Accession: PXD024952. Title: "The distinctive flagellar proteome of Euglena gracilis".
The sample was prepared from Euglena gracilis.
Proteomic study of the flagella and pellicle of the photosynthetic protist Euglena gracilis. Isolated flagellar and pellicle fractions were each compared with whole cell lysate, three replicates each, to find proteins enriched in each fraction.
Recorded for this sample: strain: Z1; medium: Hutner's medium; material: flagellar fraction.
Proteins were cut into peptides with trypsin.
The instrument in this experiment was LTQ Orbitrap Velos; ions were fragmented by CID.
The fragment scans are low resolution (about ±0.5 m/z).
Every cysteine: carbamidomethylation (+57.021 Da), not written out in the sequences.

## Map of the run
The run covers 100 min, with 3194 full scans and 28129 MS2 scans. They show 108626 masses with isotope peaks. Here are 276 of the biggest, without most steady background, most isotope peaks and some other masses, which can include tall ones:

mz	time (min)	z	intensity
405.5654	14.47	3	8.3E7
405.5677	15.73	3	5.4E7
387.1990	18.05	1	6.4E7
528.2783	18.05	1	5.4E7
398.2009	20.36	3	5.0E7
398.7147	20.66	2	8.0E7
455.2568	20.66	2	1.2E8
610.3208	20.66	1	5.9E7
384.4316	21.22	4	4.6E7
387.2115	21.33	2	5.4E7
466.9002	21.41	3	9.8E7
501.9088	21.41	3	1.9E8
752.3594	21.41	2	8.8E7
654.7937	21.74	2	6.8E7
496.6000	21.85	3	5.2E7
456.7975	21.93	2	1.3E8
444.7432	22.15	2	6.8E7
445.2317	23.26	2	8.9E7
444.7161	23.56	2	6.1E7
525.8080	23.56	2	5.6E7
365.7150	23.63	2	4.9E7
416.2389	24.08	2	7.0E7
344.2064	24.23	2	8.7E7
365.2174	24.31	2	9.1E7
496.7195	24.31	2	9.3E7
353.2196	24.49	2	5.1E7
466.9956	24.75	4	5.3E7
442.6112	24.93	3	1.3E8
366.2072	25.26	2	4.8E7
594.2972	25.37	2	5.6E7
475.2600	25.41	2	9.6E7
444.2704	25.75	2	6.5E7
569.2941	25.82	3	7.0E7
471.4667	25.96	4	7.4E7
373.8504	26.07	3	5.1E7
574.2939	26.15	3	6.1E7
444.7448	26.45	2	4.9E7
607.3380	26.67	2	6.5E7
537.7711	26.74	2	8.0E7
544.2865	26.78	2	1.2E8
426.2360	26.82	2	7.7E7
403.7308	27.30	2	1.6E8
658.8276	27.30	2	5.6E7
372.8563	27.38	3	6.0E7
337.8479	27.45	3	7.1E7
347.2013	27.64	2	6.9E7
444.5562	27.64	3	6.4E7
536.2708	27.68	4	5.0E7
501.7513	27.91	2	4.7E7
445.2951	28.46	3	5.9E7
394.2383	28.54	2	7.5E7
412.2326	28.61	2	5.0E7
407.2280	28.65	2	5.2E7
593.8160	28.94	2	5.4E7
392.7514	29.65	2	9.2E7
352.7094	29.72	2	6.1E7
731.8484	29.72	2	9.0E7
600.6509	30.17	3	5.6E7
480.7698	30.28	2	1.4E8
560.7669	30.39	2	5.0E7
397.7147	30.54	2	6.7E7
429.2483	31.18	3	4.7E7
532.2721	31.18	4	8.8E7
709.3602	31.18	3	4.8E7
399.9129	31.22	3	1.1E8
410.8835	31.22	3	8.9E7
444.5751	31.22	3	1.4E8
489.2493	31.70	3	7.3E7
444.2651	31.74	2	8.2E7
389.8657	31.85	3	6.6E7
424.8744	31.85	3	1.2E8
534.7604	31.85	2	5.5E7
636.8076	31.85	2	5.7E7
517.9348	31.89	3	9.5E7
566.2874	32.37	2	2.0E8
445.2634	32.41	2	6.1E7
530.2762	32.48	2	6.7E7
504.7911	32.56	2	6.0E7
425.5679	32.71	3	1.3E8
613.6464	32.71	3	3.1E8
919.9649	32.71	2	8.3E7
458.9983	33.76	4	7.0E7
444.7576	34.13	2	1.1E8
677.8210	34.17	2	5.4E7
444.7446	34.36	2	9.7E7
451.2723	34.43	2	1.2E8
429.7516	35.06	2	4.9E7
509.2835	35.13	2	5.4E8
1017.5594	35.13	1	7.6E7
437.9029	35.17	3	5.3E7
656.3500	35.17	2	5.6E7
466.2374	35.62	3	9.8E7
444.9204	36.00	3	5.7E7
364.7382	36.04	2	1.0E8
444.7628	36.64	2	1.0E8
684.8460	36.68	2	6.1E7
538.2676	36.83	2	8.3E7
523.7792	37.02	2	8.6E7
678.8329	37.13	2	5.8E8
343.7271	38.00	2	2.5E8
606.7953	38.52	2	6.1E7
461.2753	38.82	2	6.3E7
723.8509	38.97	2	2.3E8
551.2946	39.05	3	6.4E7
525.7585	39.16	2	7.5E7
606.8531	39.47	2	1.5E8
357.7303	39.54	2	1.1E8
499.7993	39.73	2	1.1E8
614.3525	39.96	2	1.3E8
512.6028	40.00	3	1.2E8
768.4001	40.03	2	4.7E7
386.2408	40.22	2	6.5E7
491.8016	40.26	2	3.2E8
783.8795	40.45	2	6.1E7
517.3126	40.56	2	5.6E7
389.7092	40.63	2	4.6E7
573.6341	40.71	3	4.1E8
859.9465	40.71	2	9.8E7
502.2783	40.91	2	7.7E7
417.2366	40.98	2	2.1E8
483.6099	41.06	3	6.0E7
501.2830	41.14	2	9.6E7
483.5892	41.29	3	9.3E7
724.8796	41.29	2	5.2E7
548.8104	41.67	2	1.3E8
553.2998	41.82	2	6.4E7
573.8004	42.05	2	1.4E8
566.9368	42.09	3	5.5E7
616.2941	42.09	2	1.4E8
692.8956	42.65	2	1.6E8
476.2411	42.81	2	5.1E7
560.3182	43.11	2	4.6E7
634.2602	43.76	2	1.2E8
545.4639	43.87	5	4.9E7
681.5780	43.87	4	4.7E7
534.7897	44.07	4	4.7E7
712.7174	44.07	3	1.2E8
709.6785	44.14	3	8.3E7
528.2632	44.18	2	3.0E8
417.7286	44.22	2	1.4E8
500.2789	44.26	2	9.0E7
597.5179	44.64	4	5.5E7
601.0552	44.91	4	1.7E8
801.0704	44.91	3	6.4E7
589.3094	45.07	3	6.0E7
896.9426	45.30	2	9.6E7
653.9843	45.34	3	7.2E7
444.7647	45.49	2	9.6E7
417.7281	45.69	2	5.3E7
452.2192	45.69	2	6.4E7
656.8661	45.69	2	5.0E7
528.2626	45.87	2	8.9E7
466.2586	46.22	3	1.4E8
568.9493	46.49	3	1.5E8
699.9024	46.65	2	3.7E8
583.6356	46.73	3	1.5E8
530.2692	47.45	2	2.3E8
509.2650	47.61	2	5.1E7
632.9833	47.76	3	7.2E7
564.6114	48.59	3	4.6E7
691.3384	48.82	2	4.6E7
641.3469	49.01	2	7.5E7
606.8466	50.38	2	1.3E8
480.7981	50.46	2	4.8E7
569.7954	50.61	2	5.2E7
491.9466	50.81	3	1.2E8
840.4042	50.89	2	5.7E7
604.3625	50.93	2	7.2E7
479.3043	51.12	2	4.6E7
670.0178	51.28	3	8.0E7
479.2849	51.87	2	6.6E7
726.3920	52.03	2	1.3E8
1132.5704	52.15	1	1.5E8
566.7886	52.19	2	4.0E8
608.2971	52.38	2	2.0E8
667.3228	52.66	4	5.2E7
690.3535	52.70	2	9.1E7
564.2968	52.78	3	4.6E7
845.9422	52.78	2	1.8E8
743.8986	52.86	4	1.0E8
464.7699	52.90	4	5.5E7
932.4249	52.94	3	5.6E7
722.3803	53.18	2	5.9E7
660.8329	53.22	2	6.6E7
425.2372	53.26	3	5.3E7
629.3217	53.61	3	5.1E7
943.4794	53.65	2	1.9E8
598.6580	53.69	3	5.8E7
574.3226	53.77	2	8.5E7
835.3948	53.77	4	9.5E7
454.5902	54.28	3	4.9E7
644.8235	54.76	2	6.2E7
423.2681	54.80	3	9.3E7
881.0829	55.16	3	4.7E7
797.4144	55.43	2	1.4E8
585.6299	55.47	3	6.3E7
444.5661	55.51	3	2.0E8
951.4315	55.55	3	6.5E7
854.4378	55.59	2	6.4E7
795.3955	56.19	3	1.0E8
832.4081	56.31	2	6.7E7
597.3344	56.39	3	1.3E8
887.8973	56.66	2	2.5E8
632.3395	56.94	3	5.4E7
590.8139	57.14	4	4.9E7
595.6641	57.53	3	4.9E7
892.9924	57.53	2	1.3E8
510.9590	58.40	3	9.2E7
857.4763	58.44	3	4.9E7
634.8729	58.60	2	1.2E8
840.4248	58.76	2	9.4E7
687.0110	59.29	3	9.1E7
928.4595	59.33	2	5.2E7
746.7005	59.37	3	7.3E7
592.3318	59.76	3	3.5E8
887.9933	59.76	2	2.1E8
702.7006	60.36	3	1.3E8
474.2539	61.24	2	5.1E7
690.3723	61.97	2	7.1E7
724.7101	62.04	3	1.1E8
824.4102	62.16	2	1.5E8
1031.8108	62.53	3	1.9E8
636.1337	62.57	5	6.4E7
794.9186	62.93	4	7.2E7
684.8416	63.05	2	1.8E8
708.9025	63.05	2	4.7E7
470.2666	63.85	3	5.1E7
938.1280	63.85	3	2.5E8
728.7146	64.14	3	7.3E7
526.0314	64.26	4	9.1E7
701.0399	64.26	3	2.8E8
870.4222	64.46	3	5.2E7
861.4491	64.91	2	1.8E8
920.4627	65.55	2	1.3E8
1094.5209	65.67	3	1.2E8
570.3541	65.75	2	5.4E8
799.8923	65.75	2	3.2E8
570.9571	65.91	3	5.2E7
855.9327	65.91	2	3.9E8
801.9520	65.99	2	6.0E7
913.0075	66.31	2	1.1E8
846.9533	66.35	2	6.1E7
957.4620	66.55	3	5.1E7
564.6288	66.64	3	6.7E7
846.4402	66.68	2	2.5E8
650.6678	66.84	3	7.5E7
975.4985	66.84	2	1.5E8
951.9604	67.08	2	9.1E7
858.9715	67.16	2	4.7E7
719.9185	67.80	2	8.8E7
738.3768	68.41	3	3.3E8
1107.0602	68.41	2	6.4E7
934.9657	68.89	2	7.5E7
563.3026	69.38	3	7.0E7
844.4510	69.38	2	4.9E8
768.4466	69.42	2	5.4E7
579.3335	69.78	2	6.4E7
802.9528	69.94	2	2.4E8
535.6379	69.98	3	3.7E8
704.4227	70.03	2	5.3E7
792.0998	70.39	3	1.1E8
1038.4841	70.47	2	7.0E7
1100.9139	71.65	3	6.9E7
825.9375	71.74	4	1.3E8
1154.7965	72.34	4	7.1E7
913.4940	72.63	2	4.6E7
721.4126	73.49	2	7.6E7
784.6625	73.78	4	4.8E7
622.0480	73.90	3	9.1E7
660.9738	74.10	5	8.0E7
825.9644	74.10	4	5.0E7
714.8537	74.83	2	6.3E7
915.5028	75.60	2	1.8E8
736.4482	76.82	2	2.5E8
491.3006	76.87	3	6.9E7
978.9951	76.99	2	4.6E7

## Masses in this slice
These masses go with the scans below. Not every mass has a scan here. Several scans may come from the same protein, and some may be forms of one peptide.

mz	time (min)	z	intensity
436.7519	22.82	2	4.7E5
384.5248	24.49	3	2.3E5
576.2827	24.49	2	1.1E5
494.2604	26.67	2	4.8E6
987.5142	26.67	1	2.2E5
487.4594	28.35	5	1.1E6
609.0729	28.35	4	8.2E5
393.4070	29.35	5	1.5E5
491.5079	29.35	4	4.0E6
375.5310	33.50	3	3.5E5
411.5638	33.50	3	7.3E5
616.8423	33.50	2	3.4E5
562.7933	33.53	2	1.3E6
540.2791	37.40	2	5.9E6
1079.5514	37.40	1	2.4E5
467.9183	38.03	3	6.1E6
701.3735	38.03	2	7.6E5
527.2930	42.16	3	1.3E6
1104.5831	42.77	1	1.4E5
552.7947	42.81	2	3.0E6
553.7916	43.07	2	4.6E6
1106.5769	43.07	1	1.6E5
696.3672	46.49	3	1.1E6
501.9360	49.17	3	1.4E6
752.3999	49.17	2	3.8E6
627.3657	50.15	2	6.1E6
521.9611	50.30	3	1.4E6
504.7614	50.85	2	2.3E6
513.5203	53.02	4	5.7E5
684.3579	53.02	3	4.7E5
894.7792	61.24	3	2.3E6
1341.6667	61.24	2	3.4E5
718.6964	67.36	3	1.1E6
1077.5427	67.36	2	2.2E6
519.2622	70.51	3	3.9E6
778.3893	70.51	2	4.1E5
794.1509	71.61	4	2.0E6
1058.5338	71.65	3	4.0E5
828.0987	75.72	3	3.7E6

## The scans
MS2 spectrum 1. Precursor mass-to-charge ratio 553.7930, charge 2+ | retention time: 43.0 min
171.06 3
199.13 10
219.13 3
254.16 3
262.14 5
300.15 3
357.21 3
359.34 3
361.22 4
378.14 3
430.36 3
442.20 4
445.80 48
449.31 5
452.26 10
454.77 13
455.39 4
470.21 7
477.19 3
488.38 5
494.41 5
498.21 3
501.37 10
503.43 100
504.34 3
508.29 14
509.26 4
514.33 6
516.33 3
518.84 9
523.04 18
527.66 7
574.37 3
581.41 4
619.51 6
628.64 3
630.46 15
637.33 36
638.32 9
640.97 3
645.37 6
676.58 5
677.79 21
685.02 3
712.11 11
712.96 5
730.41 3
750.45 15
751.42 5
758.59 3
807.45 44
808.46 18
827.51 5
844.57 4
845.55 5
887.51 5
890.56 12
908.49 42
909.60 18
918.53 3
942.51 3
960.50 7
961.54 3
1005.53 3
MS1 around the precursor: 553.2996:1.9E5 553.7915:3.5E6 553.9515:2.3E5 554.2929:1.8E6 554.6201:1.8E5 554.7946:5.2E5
Best hit: TPTGIEFVDK
Est. probability: 99%
Other possibilities: n/a
Fragment ions: y2 = 262.14; y3 = 361.22; y4 = 508.29; y5 = 637.33; y6 = 750.45; y7 = 807.45; y8 = 908.49; y8++ = 454.77; y9 = 1005.53; y9++ = 503.43; b2 = 199.13; b3 = 300.15; b4 = 357.21; b5 = 470.21; b8 = 845.55; b9 = 960.50; y8-H2O = 890.56; y8-H2O++ = 445.80; b5-H2O = 452.26; b6-H2O = 581.41; b8-H2O = 827.51; b9-H2O = 942.51; a2 = 171.06; y4 iso1 = 509.26; y5 iso1 = 638.32; y6 iso1 = 751.42; y7 iso1 = 808.46; y8 iso1 = 909.60; b9 iso1 = 961.54

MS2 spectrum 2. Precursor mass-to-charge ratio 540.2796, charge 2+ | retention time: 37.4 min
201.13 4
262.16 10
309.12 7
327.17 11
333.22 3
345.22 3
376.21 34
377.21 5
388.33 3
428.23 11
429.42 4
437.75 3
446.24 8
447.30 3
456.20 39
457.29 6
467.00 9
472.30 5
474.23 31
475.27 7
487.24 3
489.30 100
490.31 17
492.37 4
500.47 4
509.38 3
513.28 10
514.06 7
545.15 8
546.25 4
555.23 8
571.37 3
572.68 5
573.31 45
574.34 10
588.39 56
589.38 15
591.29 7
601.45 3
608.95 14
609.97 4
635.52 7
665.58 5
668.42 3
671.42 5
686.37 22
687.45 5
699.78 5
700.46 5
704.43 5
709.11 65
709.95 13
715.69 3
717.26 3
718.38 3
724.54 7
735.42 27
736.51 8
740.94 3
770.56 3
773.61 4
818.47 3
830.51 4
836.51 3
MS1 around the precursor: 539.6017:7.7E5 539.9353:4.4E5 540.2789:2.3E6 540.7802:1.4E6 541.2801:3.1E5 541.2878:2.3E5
Best hit: EGGTFVLNSR
Est. probability: 99%
Other possibilities: n/a
Fragment ions: y2 = 262.16; y3 = 376.21; y4 = 489.30; y5 = 588.39; y6 = 735.42; y7 = 836.51; b4 = 345.22; b6 = 591.29; b7 = 704.43; y4-NH3 = 472.30; y5-NH3 = 571.37; y9-H2O++ = 467.00; b4-H2O = 327.17; b5-H2O = 474.23; b6-H2O = 573.31; b7-H2O = 686.37; y3 iso1 = 377.21; b5-H2O iso1 = 475.27; y4 iso1 = 490.31; b6-H2O iso1 = 574.34; y5 iso1 = 589.38; b7-H2O iso1 = 687.45; y6 iso1 = 736.51

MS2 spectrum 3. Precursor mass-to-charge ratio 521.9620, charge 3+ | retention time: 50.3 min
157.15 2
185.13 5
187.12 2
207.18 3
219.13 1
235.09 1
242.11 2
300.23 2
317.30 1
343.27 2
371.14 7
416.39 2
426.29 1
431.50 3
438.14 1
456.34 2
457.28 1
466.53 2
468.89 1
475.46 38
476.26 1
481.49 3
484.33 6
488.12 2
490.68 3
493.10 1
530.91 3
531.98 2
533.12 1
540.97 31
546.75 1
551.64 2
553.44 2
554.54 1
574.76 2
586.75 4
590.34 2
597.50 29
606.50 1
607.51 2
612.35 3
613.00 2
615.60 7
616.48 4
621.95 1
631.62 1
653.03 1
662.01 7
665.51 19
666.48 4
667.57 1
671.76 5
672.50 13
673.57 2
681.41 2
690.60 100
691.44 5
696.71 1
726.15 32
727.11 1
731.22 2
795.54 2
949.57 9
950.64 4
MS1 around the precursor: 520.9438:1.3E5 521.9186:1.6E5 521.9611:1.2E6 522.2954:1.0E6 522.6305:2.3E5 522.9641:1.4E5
Best hit: IAGELMPSVIHVAAR
Est. probability: 99%
Other possibilities: n/a
Fragment ions: y5 = 553.44; y9 = 949.57; y9++ = 475.46; y10++ = 540.97; y11++ = 597.50; y12++ = 662.01; y13++ = 690.60; y14++ = 726.15; b2 = 185.13; b4 = 371.14; b5 = 484.33; y3-NH3 = 300.23; y13-H2O++ = 681.41; a4 = 343.27; y9 iso1 = 950.64

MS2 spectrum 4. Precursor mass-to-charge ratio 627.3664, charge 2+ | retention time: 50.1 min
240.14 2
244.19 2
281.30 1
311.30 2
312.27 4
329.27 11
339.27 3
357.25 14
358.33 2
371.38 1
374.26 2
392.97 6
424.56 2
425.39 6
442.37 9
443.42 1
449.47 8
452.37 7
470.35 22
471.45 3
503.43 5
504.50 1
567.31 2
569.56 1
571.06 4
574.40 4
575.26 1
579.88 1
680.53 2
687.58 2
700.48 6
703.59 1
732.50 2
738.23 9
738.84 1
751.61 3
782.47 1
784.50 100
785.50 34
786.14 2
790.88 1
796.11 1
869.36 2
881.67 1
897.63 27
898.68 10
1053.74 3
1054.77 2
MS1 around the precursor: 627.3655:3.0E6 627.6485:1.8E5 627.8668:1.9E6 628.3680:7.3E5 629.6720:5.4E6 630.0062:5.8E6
Best hit: LSGVLPLAEAQR
Est. probability: 99%
Other possibilities: n/a
Fragment ions: y3 = 374.26; y4 = 503.43; y5 = 574.40; y6 = 687.58; y7 = 784.50; y7++ = 392.97; y8 = 897.63; y8++ = 449.47; y10 = 1053.74; y11++ = 571.06; b5 = 470.35; b7 = 680.53; b8 = 751.61; b3-H2O = 240.14; b4-H2O = 339.27; b5-H2O = 452.37; a4 = 329.27; a5 = 442.37; b4 or y3-NH3 = 357.25; b5 iso1 = 471.45; y4 iso1 = 504.50; y5 iso1 = 575.26; y7 iso1 = 785.50; y8 iso1 = 898.68; y10 iso1 = 1054.77

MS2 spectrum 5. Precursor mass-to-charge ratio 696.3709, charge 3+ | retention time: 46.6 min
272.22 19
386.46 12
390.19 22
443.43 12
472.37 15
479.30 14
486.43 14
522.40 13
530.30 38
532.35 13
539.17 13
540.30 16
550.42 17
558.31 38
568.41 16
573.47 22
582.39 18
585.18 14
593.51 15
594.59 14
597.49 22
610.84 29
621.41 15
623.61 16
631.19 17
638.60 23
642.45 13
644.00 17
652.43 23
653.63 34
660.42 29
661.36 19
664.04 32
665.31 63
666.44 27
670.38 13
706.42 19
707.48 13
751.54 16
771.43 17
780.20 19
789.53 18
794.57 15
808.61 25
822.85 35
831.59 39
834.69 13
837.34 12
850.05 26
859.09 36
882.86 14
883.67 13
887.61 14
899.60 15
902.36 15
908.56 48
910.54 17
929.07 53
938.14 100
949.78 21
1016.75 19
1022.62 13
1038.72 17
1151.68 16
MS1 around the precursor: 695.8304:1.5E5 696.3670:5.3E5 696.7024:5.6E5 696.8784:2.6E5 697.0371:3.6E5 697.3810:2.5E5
Best hit: IVTEGEEKIEGLTDTTVPR
Est. probability: 99%
Other possibilities: n/a
Fragment ions: y2 = 272.22; y4 = 472.37; y5 = 573.47; y7 = 789.53; y8 = 902.36; y12++ = 665.31; y14++ = 794.57; y14+++ = 530.30; y15++ = 822.85; y16++ = 887.61; y17++ = 938.14; b11++ = 593.51; b15++ = 808.61; b16++ = 859.09; b17++ = 908.56; y6-H2O = 670.38; y7-H2O = 771.43; y17-H2O++ = 929.07; b16-H2O++ = 850.05

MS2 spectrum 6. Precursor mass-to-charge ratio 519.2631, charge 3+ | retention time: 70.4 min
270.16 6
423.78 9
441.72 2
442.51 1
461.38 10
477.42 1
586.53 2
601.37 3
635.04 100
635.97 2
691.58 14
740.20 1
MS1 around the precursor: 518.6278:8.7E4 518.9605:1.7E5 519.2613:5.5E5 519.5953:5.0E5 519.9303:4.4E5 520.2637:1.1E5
Best hit: SSIPFVHFFDGFR
Est. probability: 90%
Other possibilities: n/a
Fragment ions: y10++ = 635.04; y10+++ = 423.78; y11+++ = 461.38; b3-H2O = 270.16; y11++ or b12++ = 691.58

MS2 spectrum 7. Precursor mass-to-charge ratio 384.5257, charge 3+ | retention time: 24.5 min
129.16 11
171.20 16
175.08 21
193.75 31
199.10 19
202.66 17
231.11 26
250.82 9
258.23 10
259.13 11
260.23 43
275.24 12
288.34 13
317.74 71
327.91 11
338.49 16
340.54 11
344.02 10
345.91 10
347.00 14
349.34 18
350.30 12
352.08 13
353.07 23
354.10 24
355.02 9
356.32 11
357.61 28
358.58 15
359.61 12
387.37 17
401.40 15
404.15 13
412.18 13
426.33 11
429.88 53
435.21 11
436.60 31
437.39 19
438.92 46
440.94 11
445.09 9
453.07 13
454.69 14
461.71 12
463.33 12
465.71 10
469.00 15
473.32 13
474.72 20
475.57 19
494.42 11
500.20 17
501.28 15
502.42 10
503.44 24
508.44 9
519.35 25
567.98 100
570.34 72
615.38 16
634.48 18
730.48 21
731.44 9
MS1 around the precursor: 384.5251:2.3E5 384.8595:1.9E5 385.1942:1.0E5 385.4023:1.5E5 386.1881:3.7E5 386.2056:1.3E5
Best hit: QFEIDDEKK
Est. probability: 99%
Other possibilities: n/a
Fragment ions: y2 = 275.24; y3 = 404.15; y4 = 519.35; y7++ = 438.92; b8++ or y8-H2O++ = 503.44

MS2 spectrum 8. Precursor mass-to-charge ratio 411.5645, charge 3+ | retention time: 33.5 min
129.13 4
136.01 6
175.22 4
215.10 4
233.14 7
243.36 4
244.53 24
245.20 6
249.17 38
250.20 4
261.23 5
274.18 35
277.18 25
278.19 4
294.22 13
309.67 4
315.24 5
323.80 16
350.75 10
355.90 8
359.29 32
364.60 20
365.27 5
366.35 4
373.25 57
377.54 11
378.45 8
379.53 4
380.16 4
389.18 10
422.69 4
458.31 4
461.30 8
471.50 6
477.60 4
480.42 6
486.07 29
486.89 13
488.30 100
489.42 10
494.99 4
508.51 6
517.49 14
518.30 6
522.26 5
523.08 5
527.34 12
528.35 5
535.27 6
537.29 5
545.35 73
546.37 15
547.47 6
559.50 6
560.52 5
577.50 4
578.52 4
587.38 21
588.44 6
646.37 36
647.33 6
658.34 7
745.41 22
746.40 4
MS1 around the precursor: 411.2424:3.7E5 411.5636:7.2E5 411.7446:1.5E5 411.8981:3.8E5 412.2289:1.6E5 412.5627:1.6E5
Best hit: KNAFGQVVDVR
Est. probability: 99%
Other possibilities: n/a
Fragment ions: y1 = 175.22; y2 = 274.18; y3 = 389.18; y4 = 488.30; y5 = 587.38; y5++ = 294.22; b4 = 461.30; b6 = 646.37; b6++ = 323.80; b7 = 745.41; b7++ = 373.25; b9++ = 480.42; y4 iso1 = 489.42; y5 iso1 = 588.44; b6 iso1 = 647.33; b7 iso1 = 746.40

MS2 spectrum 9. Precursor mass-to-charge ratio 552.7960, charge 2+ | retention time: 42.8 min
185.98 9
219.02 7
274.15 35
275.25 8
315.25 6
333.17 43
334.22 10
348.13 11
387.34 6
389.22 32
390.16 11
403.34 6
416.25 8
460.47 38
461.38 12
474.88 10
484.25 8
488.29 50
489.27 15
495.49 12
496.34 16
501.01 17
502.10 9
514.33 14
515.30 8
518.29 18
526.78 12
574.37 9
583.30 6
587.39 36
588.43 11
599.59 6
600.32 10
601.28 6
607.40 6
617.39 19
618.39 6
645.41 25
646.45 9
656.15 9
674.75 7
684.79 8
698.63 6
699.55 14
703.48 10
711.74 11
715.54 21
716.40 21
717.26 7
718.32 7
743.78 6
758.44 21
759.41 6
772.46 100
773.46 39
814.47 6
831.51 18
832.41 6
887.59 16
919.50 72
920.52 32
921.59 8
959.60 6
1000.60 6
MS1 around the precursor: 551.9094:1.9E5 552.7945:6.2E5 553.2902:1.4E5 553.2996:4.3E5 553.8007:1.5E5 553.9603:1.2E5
Relative to scan 8, this peptide measures about 128.09 Da lighter. The peaks in common include that scan's y2, y3, y4 and y5. Moved by the same mass: scan 8's b4 to 333.17 (b3 here), b6 to 518.29 (b5 here), b7 to 617.39 (b6 here).
Best hit: NAFGQVVDVR
Est. probability: 99%
Other possibilities: n/a
Fragment ions: y2 = 274.15; y3 = 389.22; y4 = 488.29; y5 = 587.39; y6 = 715.54; y7 = 772.46; y8 = 919.50; y8++ = 460.47; b2 = 185.98; b3 = 333.17; b4 = 390.16; b5 = 518.29; b6 = 617.39; b7 = 716.40; b8 = 831.51; b3-H2O = 315.25; b6-NH3 = 600.32; b8-NH3 = 814.47; y4 iso1 = 489.27; y5 iso1 = 588.43; b6 iso1 = 618.39; b7 iso1 = 717.26; y7 iso1 = 773.46; b8 iso1 = 832.41; y8 iso1 = 920.52

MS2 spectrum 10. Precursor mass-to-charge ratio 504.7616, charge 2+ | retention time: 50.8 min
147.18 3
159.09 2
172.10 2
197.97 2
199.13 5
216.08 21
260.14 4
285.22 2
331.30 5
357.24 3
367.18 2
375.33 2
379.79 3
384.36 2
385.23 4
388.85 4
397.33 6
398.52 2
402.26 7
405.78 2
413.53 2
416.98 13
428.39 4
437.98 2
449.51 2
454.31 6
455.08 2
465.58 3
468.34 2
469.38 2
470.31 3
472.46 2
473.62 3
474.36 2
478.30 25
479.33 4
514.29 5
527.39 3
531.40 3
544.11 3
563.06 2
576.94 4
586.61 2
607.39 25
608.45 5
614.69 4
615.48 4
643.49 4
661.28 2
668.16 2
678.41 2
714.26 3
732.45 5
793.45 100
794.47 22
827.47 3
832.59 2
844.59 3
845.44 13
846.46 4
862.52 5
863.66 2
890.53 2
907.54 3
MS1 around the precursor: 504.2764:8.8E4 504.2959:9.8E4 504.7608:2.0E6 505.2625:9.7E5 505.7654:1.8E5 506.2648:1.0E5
Best hit: TNWEFAIK
Est. probability: 99%
Other possibilities: n/a
Fragment ions: y1 = 147.18; y2 = 260.14; y3 = 331.30; y4 = 478.30; y5 = 607.39; y6 = 793.45; y7 = 907.54; y7++ = 454.31; b2 = 216.08; b3 = 402.26; b4 = 531.40; b7 = 862.52; y7-NH3 = 890.53; b2-NH3 = 199.13; b3-NH3 = 385.23; b4-NH3 = 514.29; b5-NH3 = 661.28; b7-NH3 = 845.44; imm(W) = 159.09; y4 iso1 = 479.33; y5 iso1 = 608.45; y6 iso1 = 794.47; b7-NH3 iso1 = 846.46; b7 iso1 = 863.66

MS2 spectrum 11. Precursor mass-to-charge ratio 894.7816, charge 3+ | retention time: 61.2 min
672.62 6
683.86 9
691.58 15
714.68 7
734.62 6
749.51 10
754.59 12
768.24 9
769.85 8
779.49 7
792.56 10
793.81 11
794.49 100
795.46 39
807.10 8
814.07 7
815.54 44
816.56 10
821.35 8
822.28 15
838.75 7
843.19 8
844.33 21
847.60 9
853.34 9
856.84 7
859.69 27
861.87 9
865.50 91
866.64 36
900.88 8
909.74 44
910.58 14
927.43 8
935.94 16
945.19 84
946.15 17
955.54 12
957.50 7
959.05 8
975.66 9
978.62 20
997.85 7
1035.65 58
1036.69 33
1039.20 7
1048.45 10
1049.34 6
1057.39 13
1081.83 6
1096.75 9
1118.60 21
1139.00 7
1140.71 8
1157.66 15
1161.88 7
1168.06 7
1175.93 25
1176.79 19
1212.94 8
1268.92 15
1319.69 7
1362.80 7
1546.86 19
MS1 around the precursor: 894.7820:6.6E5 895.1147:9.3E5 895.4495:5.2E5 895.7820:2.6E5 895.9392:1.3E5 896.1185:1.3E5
Best hit: TVIANATGCSSIWGGTAGLAPYTTNAK
Est. probability: 90%
Other possibilities: n/a
Fragment ions: y7 = 794.49; y8 = 865.50; y9 = 978.62; y10 = 1035.65; y15++ = 754.59; y21++ = 1057.39; b10 = 975.66; b19++ = 909.74; b20++ = 945.19; b26++ = 1268.92; y8-H2O = 847.60; y23-H2O++ = 1140.71; b10-H2O = 957.50; b12-H2O = 1157.66; b13-H2O++ = 672.62; b17-H2O++ = 815.54; y7 iso1 = 795.46; y8 iso1 = 866.64; y10 iso1 = 1036.69

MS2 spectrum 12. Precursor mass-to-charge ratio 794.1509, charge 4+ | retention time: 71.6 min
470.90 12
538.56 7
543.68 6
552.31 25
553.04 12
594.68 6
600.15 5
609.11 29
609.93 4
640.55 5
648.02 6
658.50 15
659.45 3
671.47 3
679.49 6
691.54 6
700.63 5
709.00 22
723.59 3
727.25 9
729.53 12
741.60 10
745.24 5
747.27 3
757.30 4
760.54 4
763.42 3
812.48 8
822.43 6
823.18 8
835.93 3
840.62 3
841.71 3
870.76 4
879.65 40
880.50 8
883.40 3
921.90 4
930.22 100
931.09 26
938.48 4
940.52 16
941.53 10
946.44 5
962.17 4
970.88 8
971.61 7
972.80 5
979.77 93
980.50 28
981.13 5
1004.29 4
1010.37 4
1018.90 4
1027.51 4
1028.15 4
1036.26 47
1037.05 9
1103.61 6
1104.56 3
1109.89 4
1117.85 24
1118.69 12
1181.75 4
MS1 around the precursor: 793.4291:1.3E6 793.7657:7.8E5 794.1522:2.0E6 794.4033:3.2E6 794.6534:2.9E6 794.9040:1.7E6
Best hit: FGPKPITAQYLVTNADYIACHFQEYVK
Est. probability: 99%
Other possibilities: n/a
Fragment ions: y11++ = 729.53; y13++ = 822.43; y14++ = 879.65; y15++ = 930.22; y16++ = 979.77; y17++ = 1036.26; y18++ = 1117.85; b6 = 640.55; b7 = 741.60; b8 = 812.48; b9++ = 470.90; b10 = 1103.61; b10++ = 552.31; b11++ = 609.11; b12++ = 658.50; b13++ = 709.00; b7-H2O = 723.59; b9 or b17++ = 940.52; b10 iso1 = 1104.56

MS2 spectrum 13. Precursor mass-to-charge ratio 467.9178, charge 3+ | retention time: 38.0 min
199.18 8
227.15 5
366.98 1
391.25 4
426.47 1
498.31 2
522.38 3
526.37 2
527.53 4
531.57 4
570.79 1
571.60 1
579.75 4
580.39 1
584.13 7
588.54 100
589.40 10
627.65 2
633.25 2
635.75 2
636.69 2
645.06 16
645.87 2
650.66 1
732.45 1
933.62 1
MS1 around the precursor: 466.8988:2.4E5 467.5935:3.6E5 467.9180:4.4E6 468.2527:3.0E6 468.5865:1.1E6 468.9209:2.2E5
Best hit: LLNESIVHEYGK
Est. probability: 99%
Other possibilities: n/a
Fragment ions: y5 = 633.25; y9++ = 531.57; y10++ = 588.54; y11++ = 645.06; b2 = 227.15; y9-H2O++ = 522.38; a2 = 199.18

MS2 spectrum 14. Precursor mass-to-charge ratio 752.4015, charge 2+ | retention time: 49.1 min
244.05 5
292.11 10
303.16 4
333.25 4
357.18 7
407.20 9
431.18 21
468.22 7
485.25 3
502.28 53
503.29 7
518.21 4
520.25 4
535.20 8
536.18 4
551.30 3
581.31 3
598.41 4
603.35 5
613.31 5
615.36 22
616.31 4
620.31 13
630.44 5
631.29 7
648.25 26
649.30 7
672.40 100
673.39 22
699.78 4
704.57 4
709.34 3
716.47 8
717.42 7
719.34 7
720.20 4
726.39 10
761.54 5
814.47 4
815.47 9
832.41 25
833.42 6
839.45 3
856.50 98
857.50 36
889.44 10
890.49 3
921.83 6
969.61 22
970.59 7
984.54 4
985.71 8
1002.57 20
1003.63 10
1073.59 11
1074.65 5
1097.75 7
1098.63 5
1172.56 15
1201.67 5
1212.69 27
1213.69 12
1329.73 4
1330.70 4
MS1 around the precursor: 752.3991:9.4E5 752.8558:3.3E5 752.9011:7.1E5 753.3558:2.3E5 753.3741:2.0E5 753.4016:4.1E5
Best hit: YQDQIIAGLAQQR
Est. probability: 99%
Other possibilities: n/a
Fragment ions: y2 = 303.16; y3 = 431.18; y4 = 502.28; y5 = 615.36; y6 = 672.40; y8 = 856.50; y9 = 969.61; y10 = 1097.75; y11 = 1212.69; b2 = 292.11; b3 = 407.20; b4 = 535.20; b5 = 648.25; b7 = 832.41; b8 = 889.44; b9 = 1002.57; b10 = 1073.59; b11 = 1201.67; b12 = 1329.73; y7-NH3 = 726.39; y8-NH3 = 839.45; b4-NH3 = 518.21; b5-H2O = 630.44; b5-NH3 = 631.29; b7-H2O = 814.47; b7-NH3 = 815.47; b9-H2O = 984.54; a5 = 620.31; y4 iso1 = 503.29; b4 iso1 = 536.18; y5 iso1 = 616.31; b5 iso1 = 649.30; y6 iso1 = 673.39; b7 iso1 = 833.42; y8 iso1 = 857.50; b8 iso1 = 890.49; y9 iso1 = 970.59; b9 iso1 = 1003.63; b10 iso1 = 1074.65; y10 iso1 = 1098.63; y11 iso1 = 1213.69; b12 iso1 = 1330.70

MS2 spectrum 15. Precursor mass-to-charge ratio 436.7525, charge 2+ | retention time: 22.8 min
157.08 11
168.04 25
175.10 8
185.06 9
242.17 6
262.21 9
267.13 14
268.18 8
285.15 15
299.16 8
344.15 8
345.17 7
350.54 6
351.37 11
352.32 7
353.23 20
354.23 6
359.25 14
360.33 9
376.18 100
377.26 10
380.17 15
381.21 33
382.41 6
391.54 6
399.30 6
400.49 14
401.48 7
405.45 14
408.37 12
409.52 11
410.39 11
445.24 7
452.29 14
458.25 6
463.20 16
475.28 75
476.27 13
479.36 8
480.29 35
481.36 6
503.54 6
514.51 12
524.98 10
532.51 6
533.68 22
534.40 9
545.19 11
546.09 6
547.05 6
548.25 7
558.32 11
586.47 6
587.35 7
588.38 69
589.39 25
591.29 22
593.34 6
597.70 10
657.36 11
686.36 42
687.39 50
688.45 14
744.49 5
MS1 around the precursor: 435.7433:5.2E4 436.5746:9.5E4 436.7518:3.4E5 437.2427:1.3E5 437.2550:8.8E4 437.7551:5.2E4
Best hit: QGVLVNSR
Est. probability: 99%
Other possibilities: n/a
Fragment ions: y1 = 175.10; y2 = 262.21; y3 = 376.18; y4 = 475.28; y5 = 588.38; y6 = 687.39; y7 = 744.49; b3 = 285.15; y1-H2O = 157.08; y4-NH3 = 458.25; b2-H2O = 168.04; b3-H2O = 267.13; b4-H2O = 380.17; b4-NH3 = 381.21; b5-H2O = 479.36; b5-NH3 = 480.29; b6-H2O = 593.34; y3 iso1 = 377.26; b4-NH3 iso1 = 382.41; y4 iso1 = 476.27; b5-NH3 iso1 = 481.36; y5 iso1 = 589.39; y6 iso1 = 688.45

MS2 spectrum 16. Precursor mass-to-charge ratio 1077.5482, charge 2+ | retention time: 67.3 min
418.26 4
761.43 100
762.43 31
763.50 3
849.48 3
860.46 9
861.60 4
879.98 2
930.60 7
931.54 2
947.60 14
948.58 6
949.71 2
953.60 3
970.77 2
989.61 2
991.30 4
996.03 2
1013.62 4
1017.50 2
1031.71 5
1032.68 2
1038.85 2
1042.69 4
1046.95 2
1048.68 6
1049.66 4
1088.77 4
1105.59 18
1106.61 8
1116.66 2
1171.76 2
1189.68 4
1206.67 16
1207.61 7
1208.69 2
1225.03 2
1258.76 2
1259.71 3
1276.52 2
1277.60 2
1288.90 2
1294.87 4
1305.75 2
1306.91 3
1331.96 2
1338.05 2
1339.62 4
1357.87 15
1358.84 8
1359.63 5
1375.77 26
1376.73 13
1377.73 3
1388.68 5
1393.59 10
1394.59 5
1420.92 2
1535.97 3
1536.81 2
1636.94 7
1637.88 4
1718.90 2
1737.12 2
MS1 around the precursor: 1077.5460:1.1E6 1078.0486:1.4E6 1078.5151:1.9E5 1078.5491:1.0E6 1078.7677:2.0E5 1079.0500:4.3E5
Best hit: FTVGITDDVTGTSVPFVNER
Est. probability: 99%
Other possibilities: n/a
Fragment ions: y3 = 418.26; y6 = 761.43; y7 = 860.46; y8 = 947.60; y9 = 1048.68; y10 = 1105.59; y11 = 1206.67; y12 = 1305.75; y13 = 1420.92; y15 = 1636.94; y18++ = 953.60; b8 = 849.48; b11 = 1106.61; b12 = 1207.61; b14 = 1393.59; b16 = 1637.88; b14-H2O = 1375.77; b17-H2O = 1718.90; y6 iso1 = 762.43; y7 iso1 = 861.60; b12 iso1 = 1208.69; b14-H2O iso1 = 1376.73; b14 iso1 = 1394.59

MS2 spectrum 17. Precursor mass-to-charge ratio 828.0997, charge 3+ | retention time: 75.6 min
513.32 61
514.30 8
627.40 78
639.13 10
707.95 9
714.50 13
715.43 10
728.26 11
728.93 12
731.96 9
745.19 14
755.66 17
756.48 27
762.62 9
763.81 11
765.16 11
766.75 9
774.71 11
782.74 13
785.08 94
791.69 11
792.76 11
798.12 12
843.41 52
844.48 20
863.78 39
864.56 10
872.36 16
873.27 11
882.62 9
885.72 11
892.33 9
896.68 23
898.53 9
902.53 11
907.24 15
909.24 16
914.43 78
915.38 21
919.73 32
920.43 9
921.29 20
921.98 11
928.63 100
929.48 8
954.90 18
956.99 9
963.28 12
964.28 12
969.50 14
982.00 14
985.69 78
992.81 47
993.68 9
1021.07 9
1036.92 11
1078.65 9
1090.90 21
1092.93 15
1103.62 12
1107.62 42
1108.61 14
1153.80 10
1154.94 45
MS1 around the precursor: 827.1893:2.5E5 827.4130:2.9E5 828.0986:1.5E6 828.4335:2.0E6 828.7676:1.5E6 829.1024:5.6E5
Best hit: DFIPEHALAIYANLASENPIQR
Est. probability: 99%
Other possibilities: n/a
Fragment ions: y4 = 513.32; y5 = 627.40; y6 = 756.48; y7 = 843.41; y8 = 914.43; y13++ = 745.19; b10 = 1107.62; b14++ = 785.08; b17++ = 928.63; b18++ = 985.69; b21++ = 1154.94; b17-H2O++ = 919.73; b16++ or y16-H2O++ = 863.78; y4 iso1 = 514.30; y7 iso1 = 844.48; y8 iso1 = 915.38; b10 iso1 = 1108.61

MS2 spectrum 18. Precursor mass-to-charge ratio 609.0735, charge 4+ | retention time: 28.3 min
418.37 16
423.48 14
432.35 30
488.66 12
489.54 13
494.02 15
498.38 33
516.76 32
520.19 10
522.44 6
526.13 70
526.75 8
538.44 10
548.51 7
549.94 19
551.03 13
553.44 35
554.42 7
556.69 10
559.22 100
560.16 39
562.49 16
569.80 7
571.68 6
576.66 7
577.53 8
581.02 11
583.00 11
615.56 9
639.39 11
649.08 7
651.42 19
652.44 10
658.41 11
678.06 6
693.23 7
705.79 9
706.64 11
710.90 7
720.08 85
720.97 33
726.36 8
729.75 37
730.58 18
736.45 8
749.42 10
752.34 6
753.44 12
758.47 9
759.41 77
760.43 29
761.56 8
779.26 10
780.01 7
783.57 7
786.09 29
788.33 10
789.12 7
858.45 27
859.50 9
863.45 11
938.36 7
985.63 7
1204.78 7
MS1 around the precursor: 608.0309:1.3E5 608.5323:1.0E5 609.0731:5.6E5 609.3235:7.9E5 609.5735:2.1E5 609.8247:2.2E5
Best hit: TSGPKPASHIEVPHHVTVPATDR
Est. probability: 99%
Other possibilities: n/a
Fragment ions: y5 = 559.22; y6 = 658.41; y7 = 759.41; y8 = 858.45; y9++ = 498.38; y11++ = 615.56; y13++ = 729.75; y14++ = 786.09; b7 = 639.39; b8 = 726.36; b9 = 863.45; b9++ = 432.35; b10++ = 488.66; b11++ = 553.44; b12 = 1204.78; b13++ = 651.42; b14++ = 720.08; b15++ = 788.33; b15+++ = 526.13; b14-H2O++ = 710.90; y5 iso1 = 560.16; y7 iso1 = 760.43; y8 iso1 = 859.50

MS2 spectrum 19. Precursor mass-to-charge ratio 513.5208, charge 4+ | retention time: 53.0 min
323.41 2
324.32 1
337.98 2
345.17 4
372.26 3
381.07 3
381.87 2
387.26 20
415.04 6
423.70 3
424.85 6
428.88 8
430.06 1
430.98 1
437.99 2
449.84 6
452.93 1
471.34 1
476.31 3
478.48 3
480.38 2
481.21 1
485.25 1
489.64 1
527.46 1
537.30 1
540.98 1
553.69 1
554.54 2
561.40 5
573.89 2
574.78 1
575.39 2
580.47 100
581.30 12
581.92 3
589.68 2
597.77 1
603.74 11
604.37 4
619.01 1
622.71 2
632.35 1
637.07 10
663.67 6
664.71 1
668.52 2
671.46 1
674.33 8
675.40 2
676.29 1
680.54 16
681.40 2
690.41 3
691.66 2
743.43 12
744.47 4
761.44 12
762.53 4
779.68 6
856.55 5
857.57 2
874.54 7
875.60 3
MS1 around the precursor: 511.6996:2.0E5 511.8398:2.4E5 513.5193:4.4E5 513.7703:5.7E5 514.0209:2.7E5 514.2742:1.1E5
Best hit: ELAGHALSIFGGHADVMAVR
Est. probability: 99%
Other possibilities: n/a
Fragment ions: y3 = 345.17; y4 = 476.31; y6 = 690.41; y7 = 761.44; y11++ = 580.47; y11+++ = 387.26; y13++ = 680.54; y18+++ = 603.74; y7-H2O = 743.43; b7-H2O = 674.33; b9-H2O = 874.54; y12++ or b13-H2O++ = 637.07; b7-H2O iso1 = 675.40; y7 iso1 = 762.53; b9-H2O iso1 = 875.60

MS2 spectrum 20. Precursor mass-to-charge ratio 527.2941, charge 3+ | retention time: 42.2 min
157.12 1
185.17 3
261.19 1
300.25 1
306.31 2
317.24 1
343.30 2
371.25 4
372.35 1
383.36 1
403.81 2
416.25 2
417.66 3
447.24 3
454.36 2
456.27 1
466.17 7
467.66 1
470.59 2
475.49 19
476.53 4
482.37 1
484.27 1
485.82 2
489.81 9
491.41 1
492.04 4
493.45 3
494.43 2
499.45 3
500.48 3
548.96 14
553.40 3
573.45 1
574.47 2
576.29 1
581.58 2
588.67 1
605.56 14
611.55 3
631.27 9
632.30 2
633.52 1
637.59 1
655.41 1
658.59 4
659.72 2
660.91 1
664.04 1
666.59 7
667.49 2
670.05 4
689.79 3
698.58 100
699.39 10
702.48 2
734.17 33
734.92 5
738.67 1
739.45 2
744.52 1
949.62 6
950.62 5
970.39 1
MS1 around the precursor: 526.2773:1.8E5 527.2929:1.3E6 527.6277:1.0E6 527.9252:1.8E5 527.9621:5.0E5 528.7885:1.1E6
Against scan 3, the neutral mass is about 16.00 Da heavier. Recurring here: that scan's b2, b4, y5, y9 and y9++. Moved by the same mass, divided by the ion's charge: scan 3's y10++ to 548.96, y11++ to 605.56, y12++ to 670.05, y13++ to 698.58, y14++ to 734.17.
Best hit: IAGELM(ox)PSVIHVAAR
Est. probability: 99%
Other possibilities: n/a
Fragment ions: y4 = 416.25; y5 = 553.40; y6 = 666.59; y9 = 949.62; y9++ = 475.49; y10++ = 548.96; y11++ = 605.56; y12++ = 670.05; y13++ = 698.58; y14++ = 734.17; y14+++ = 489.81; b2 = 185.17; b4 = 371.25; b6 = 631.27; b4 iso1 = 372.35; b6 iso1 = 632.30; y6 iso1 = 667.49; y9 iso1 = 950.62

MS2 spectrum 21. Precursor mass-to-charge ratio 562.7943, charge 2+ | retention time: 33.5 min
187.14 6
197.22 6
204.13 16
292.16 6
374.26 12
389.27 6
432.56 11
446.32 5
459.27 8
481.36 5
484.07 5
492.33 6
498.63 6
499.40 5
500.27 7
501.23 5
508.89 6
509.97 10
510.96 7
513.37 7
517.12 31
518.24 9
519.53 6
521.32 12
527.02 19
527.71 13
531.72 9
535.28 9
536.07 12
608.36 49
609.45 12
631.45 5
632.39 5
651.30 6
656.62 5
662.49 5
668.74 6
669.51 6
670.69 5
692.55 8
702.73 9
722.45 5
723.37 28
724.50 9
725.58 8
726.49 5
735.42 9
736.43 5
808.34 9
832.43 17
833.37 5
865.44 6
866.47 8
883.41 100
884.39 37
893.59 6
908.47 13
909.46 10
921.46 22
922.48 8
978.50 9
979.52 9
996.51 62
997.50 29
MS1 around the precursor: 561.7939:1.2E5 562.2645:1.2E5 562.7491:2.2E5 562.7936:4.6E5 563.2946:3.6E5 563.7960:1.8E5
Best hit: KICDSFGLGK
Est. probability: 99%
Other possibilities: n/a
Fragment ions: y2 = 204.13; y5 = 521.32; y6 = 608.36; y7 = 723.37; y8 = 883.41; y9 = 996.51; b4 = 517.12; b7 = 808.34; b8 = 921.46; b9 = 978.50; y2-NH3 = 187.14; y8-H2O = 865.44; y8-NH3 = 866.47; y9-NH3 = 979.52; b4-NH3 = 500.27; y4 or a3 = 374.26; b4 iso1 = 518.24; y6 iso1 = 609.45; y7 iso1 = 724.50; y8 iso1 = 884.39; b8 iso1 = 922.48; y9 iso1 = 997.50

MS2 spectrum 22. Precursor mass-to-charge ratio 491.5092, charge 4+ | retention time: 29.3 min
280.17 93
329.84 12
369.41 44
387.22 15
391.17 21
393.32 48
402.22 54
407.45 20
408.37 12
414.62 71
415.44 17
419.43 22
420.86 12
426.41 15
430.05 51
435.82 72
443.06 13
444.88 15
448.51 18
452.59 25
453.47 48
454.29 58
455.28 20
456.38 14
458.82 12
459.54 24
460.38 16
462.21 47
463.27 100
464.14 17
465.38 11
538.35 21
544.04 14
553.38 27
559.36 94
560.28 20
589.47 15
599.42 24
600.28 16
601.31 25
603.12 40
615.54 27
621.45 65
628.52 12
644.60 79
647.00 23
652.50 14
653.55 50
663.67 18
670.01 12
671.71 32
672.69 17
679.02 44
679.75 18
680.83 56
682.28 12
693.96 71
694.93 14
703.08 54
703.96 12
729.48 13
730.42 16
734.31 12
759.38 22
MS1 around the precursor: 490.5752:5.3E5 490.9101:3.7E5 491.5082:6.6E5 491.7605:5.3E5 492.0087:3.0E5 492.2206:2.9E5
Relative to scan 18, this peptide measures about 470.26 Da lighter. Recurring here: that scan's y5, y7, y11++ and y13++. Moved by the same mass, divided by the ion's charge: scan 18's b9 to 393.32 (b4 here), b12 to 734.31 (b7 here), b15++ to 553.38 (b10++ here), b15+++ to 369.41 (b10+++ here).
Best hit: PASHIEVPHHVTVPATDR
Est. probability: 99%
Other possibilities: n/a
Fragment ions: y3 = 391.17; y4 = 462.21; y5 = 559.36; y7 = 759.38; y11++ = 615.54; y13++ = 729.48; b4 = 393.32; b7 = 734.31; b10++ = 553.38; b10+++ = 369.41; b11++ = 603.12; b12++ = 653.55; b13++ = 703.08; y5 iso1 = 560.28

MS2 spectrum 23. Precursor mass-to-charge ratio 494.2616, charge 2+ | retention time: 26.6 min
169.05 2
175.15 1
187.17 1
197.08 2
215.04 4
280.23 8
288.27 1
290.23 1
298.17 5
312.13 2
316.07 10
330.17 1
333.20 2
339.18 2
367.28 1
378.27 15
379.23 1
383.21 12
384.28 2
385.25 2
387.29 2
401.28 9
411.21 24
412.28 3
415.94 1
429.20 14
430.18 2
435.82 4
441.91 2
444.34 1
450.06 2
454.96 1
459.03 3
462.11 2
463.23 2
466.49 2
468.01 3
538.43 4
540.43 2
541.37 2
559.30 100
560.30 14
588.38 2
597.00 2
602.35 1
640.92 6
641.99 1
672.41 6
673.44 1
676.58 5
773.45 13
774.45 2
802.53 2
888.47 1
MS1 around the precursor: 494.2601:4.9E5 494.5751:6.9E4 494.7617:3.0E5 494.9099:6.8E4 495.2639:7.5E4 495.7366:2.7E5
Best hit: VDTLPEGTR
Est. probability: 99%
Other possibilities: n/a
Fragment ions: y3 = 333.20; y4 = 462.11; y5 = 559.30; y5++ = 280.23; y6 = 672.41; y7 = 773.45; y7++ = 387.29; b2 = 215.04; b3 = 316.07; b4 = 429.20; y7-H2O++ = 378.27; b3-H2O = 298.17; b4-H2O = 411.21; a4 = 401.28; b4-H2O iso1 = 412.28; b4 iso1 = 430.18; y5 iso1 = 560.30; y6 iso1 = 673.44; y7 iso1 = 774.45

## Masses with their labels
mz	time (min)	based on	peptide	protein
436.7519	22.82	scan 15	QGVLVNSR	40S ribosomal protein S6 (A0A7L5NSY9)
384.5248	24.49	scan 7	QFEIDDEKK	40S ribosomal protein S6 (A0A7L5NSY9)
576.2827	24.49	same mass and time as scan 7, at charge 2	QFEIDDEKK	40S ribosomal protein S6 (A0A7L5NSY9)
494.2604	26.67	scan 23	VDTLPEGTR	PNO
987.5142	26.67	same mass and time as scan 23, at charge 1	VDTLPEGTR	PNO
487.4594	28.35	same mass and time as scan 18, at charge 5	TSGPKPASHIEVPHHVTVPATDR	PNO
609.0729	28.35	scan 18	TSGPKPASHIEVPHHVTVPATDR	PNO
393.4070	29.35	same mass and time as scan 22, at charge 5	PASHIEVPHHVTVPATDR	PNO
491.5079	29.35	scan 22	PASHIEVPHHVTVPATDR	PNO
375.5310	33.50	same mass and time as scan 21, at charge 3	KICDSFGLGK	PNO
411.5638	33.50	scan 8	KNAFGQVVDVR	PNO
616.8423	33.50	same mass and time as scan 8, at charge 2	KNAFGQVVDVR	PNO
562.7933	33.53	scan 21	KICDSFGLGK	PNO
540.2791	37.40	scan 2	EGGTFVLNSR	PNO
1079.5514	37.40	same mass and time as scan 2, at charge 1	EGGTFVLNSR	PNO
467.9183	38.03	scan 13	LLNESIVHEYGK	PNO
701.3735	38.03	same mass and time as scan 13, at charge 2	LLNESIVHEYGK	PNO
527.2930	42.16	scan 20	IAGELM(ox)PSVIHVAAR	PNO
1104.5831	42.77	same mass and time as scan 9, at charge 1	NAFGQVVDVR	PNO
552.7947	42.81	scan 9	NAFGQVVDVR	PNO
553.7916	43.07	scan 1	TPTGIEFVDK	PNO
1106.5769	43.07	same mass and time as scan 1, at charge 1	TPTGIEFVDK	PNO
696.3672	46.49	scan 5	IVTEGEEKIEGLTDTTVPR	40S ribosomal protein S6 (A0A7L5NSY9)
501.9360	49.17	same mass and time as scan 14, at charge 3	YQDQIIAGLAQQR	PNO
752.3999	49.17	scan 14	YQDQIIAGLAQQR	PNO
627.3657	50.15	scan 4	LSGVLPLAEAQR	PNO
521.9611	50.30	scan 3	IAGELMPSVIHVAAR	PNO
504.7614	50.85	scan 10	TNWEFAIK	PNO
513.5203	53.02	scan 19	ELAGHALSIFGGHADVMAVR	PNO
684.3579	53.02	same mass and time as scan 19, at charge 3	ELAGHALSIFGGHADVMAVR	PNO
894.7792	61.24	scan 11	TVIANATGCSSIWGGTAGLAPYTTNAK	PNO
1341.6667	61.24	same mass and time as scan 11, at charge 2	TVIANATGCSSIWGGTAGLAPYTTNAK	PNO
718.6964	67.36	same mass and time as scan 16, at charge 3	FTVGITDDVTGTSVPFVNER	PNO
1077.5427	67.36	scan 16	FTVGITDDVTGTSVPFVNER	PNO
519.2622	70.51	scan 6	SSIPFVHFFDGFR	PNO
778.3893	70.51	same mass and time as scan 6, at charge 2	SSIPFVHFFDGFR	PNO
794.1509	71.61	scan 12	FGPKPITAQYLVTNADYIACHFQEYVK	PNO
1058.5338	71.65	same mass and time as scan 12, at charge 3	FGPKPITAQYLVTNADYIACHFQEYVK	PNO
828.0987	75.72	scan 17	DFIPEHALAIYANLASENPIQR	PNO

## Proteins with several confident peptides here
- Scans 1, 2, 3, 4, 6, 8, 9, 10, 11, 12, 13, 14, 16, 17, 18, 19, 20, 21, 22 and 23: 19 peptides of Pyruvate dehydrogenase [NADP(+)], mitochondrial (PNO, Q94IN5, Euglena gracilis). These scans cover residues 38-60, 113-123, 164-198, 227-239, 434-484, 536-562, 572-581, 613-622, 635-658, 699-708, 840-847, 896-922 and 991-1003 of its 1803 residues.
- Scans 5, 7 and 15: 3 peptides of 40S ribosomal protein S6 (A0A7L5NSY9, Euglena gracilis). These scans cover residues 15-23, 65-72 and 115-133 of its 283 residues.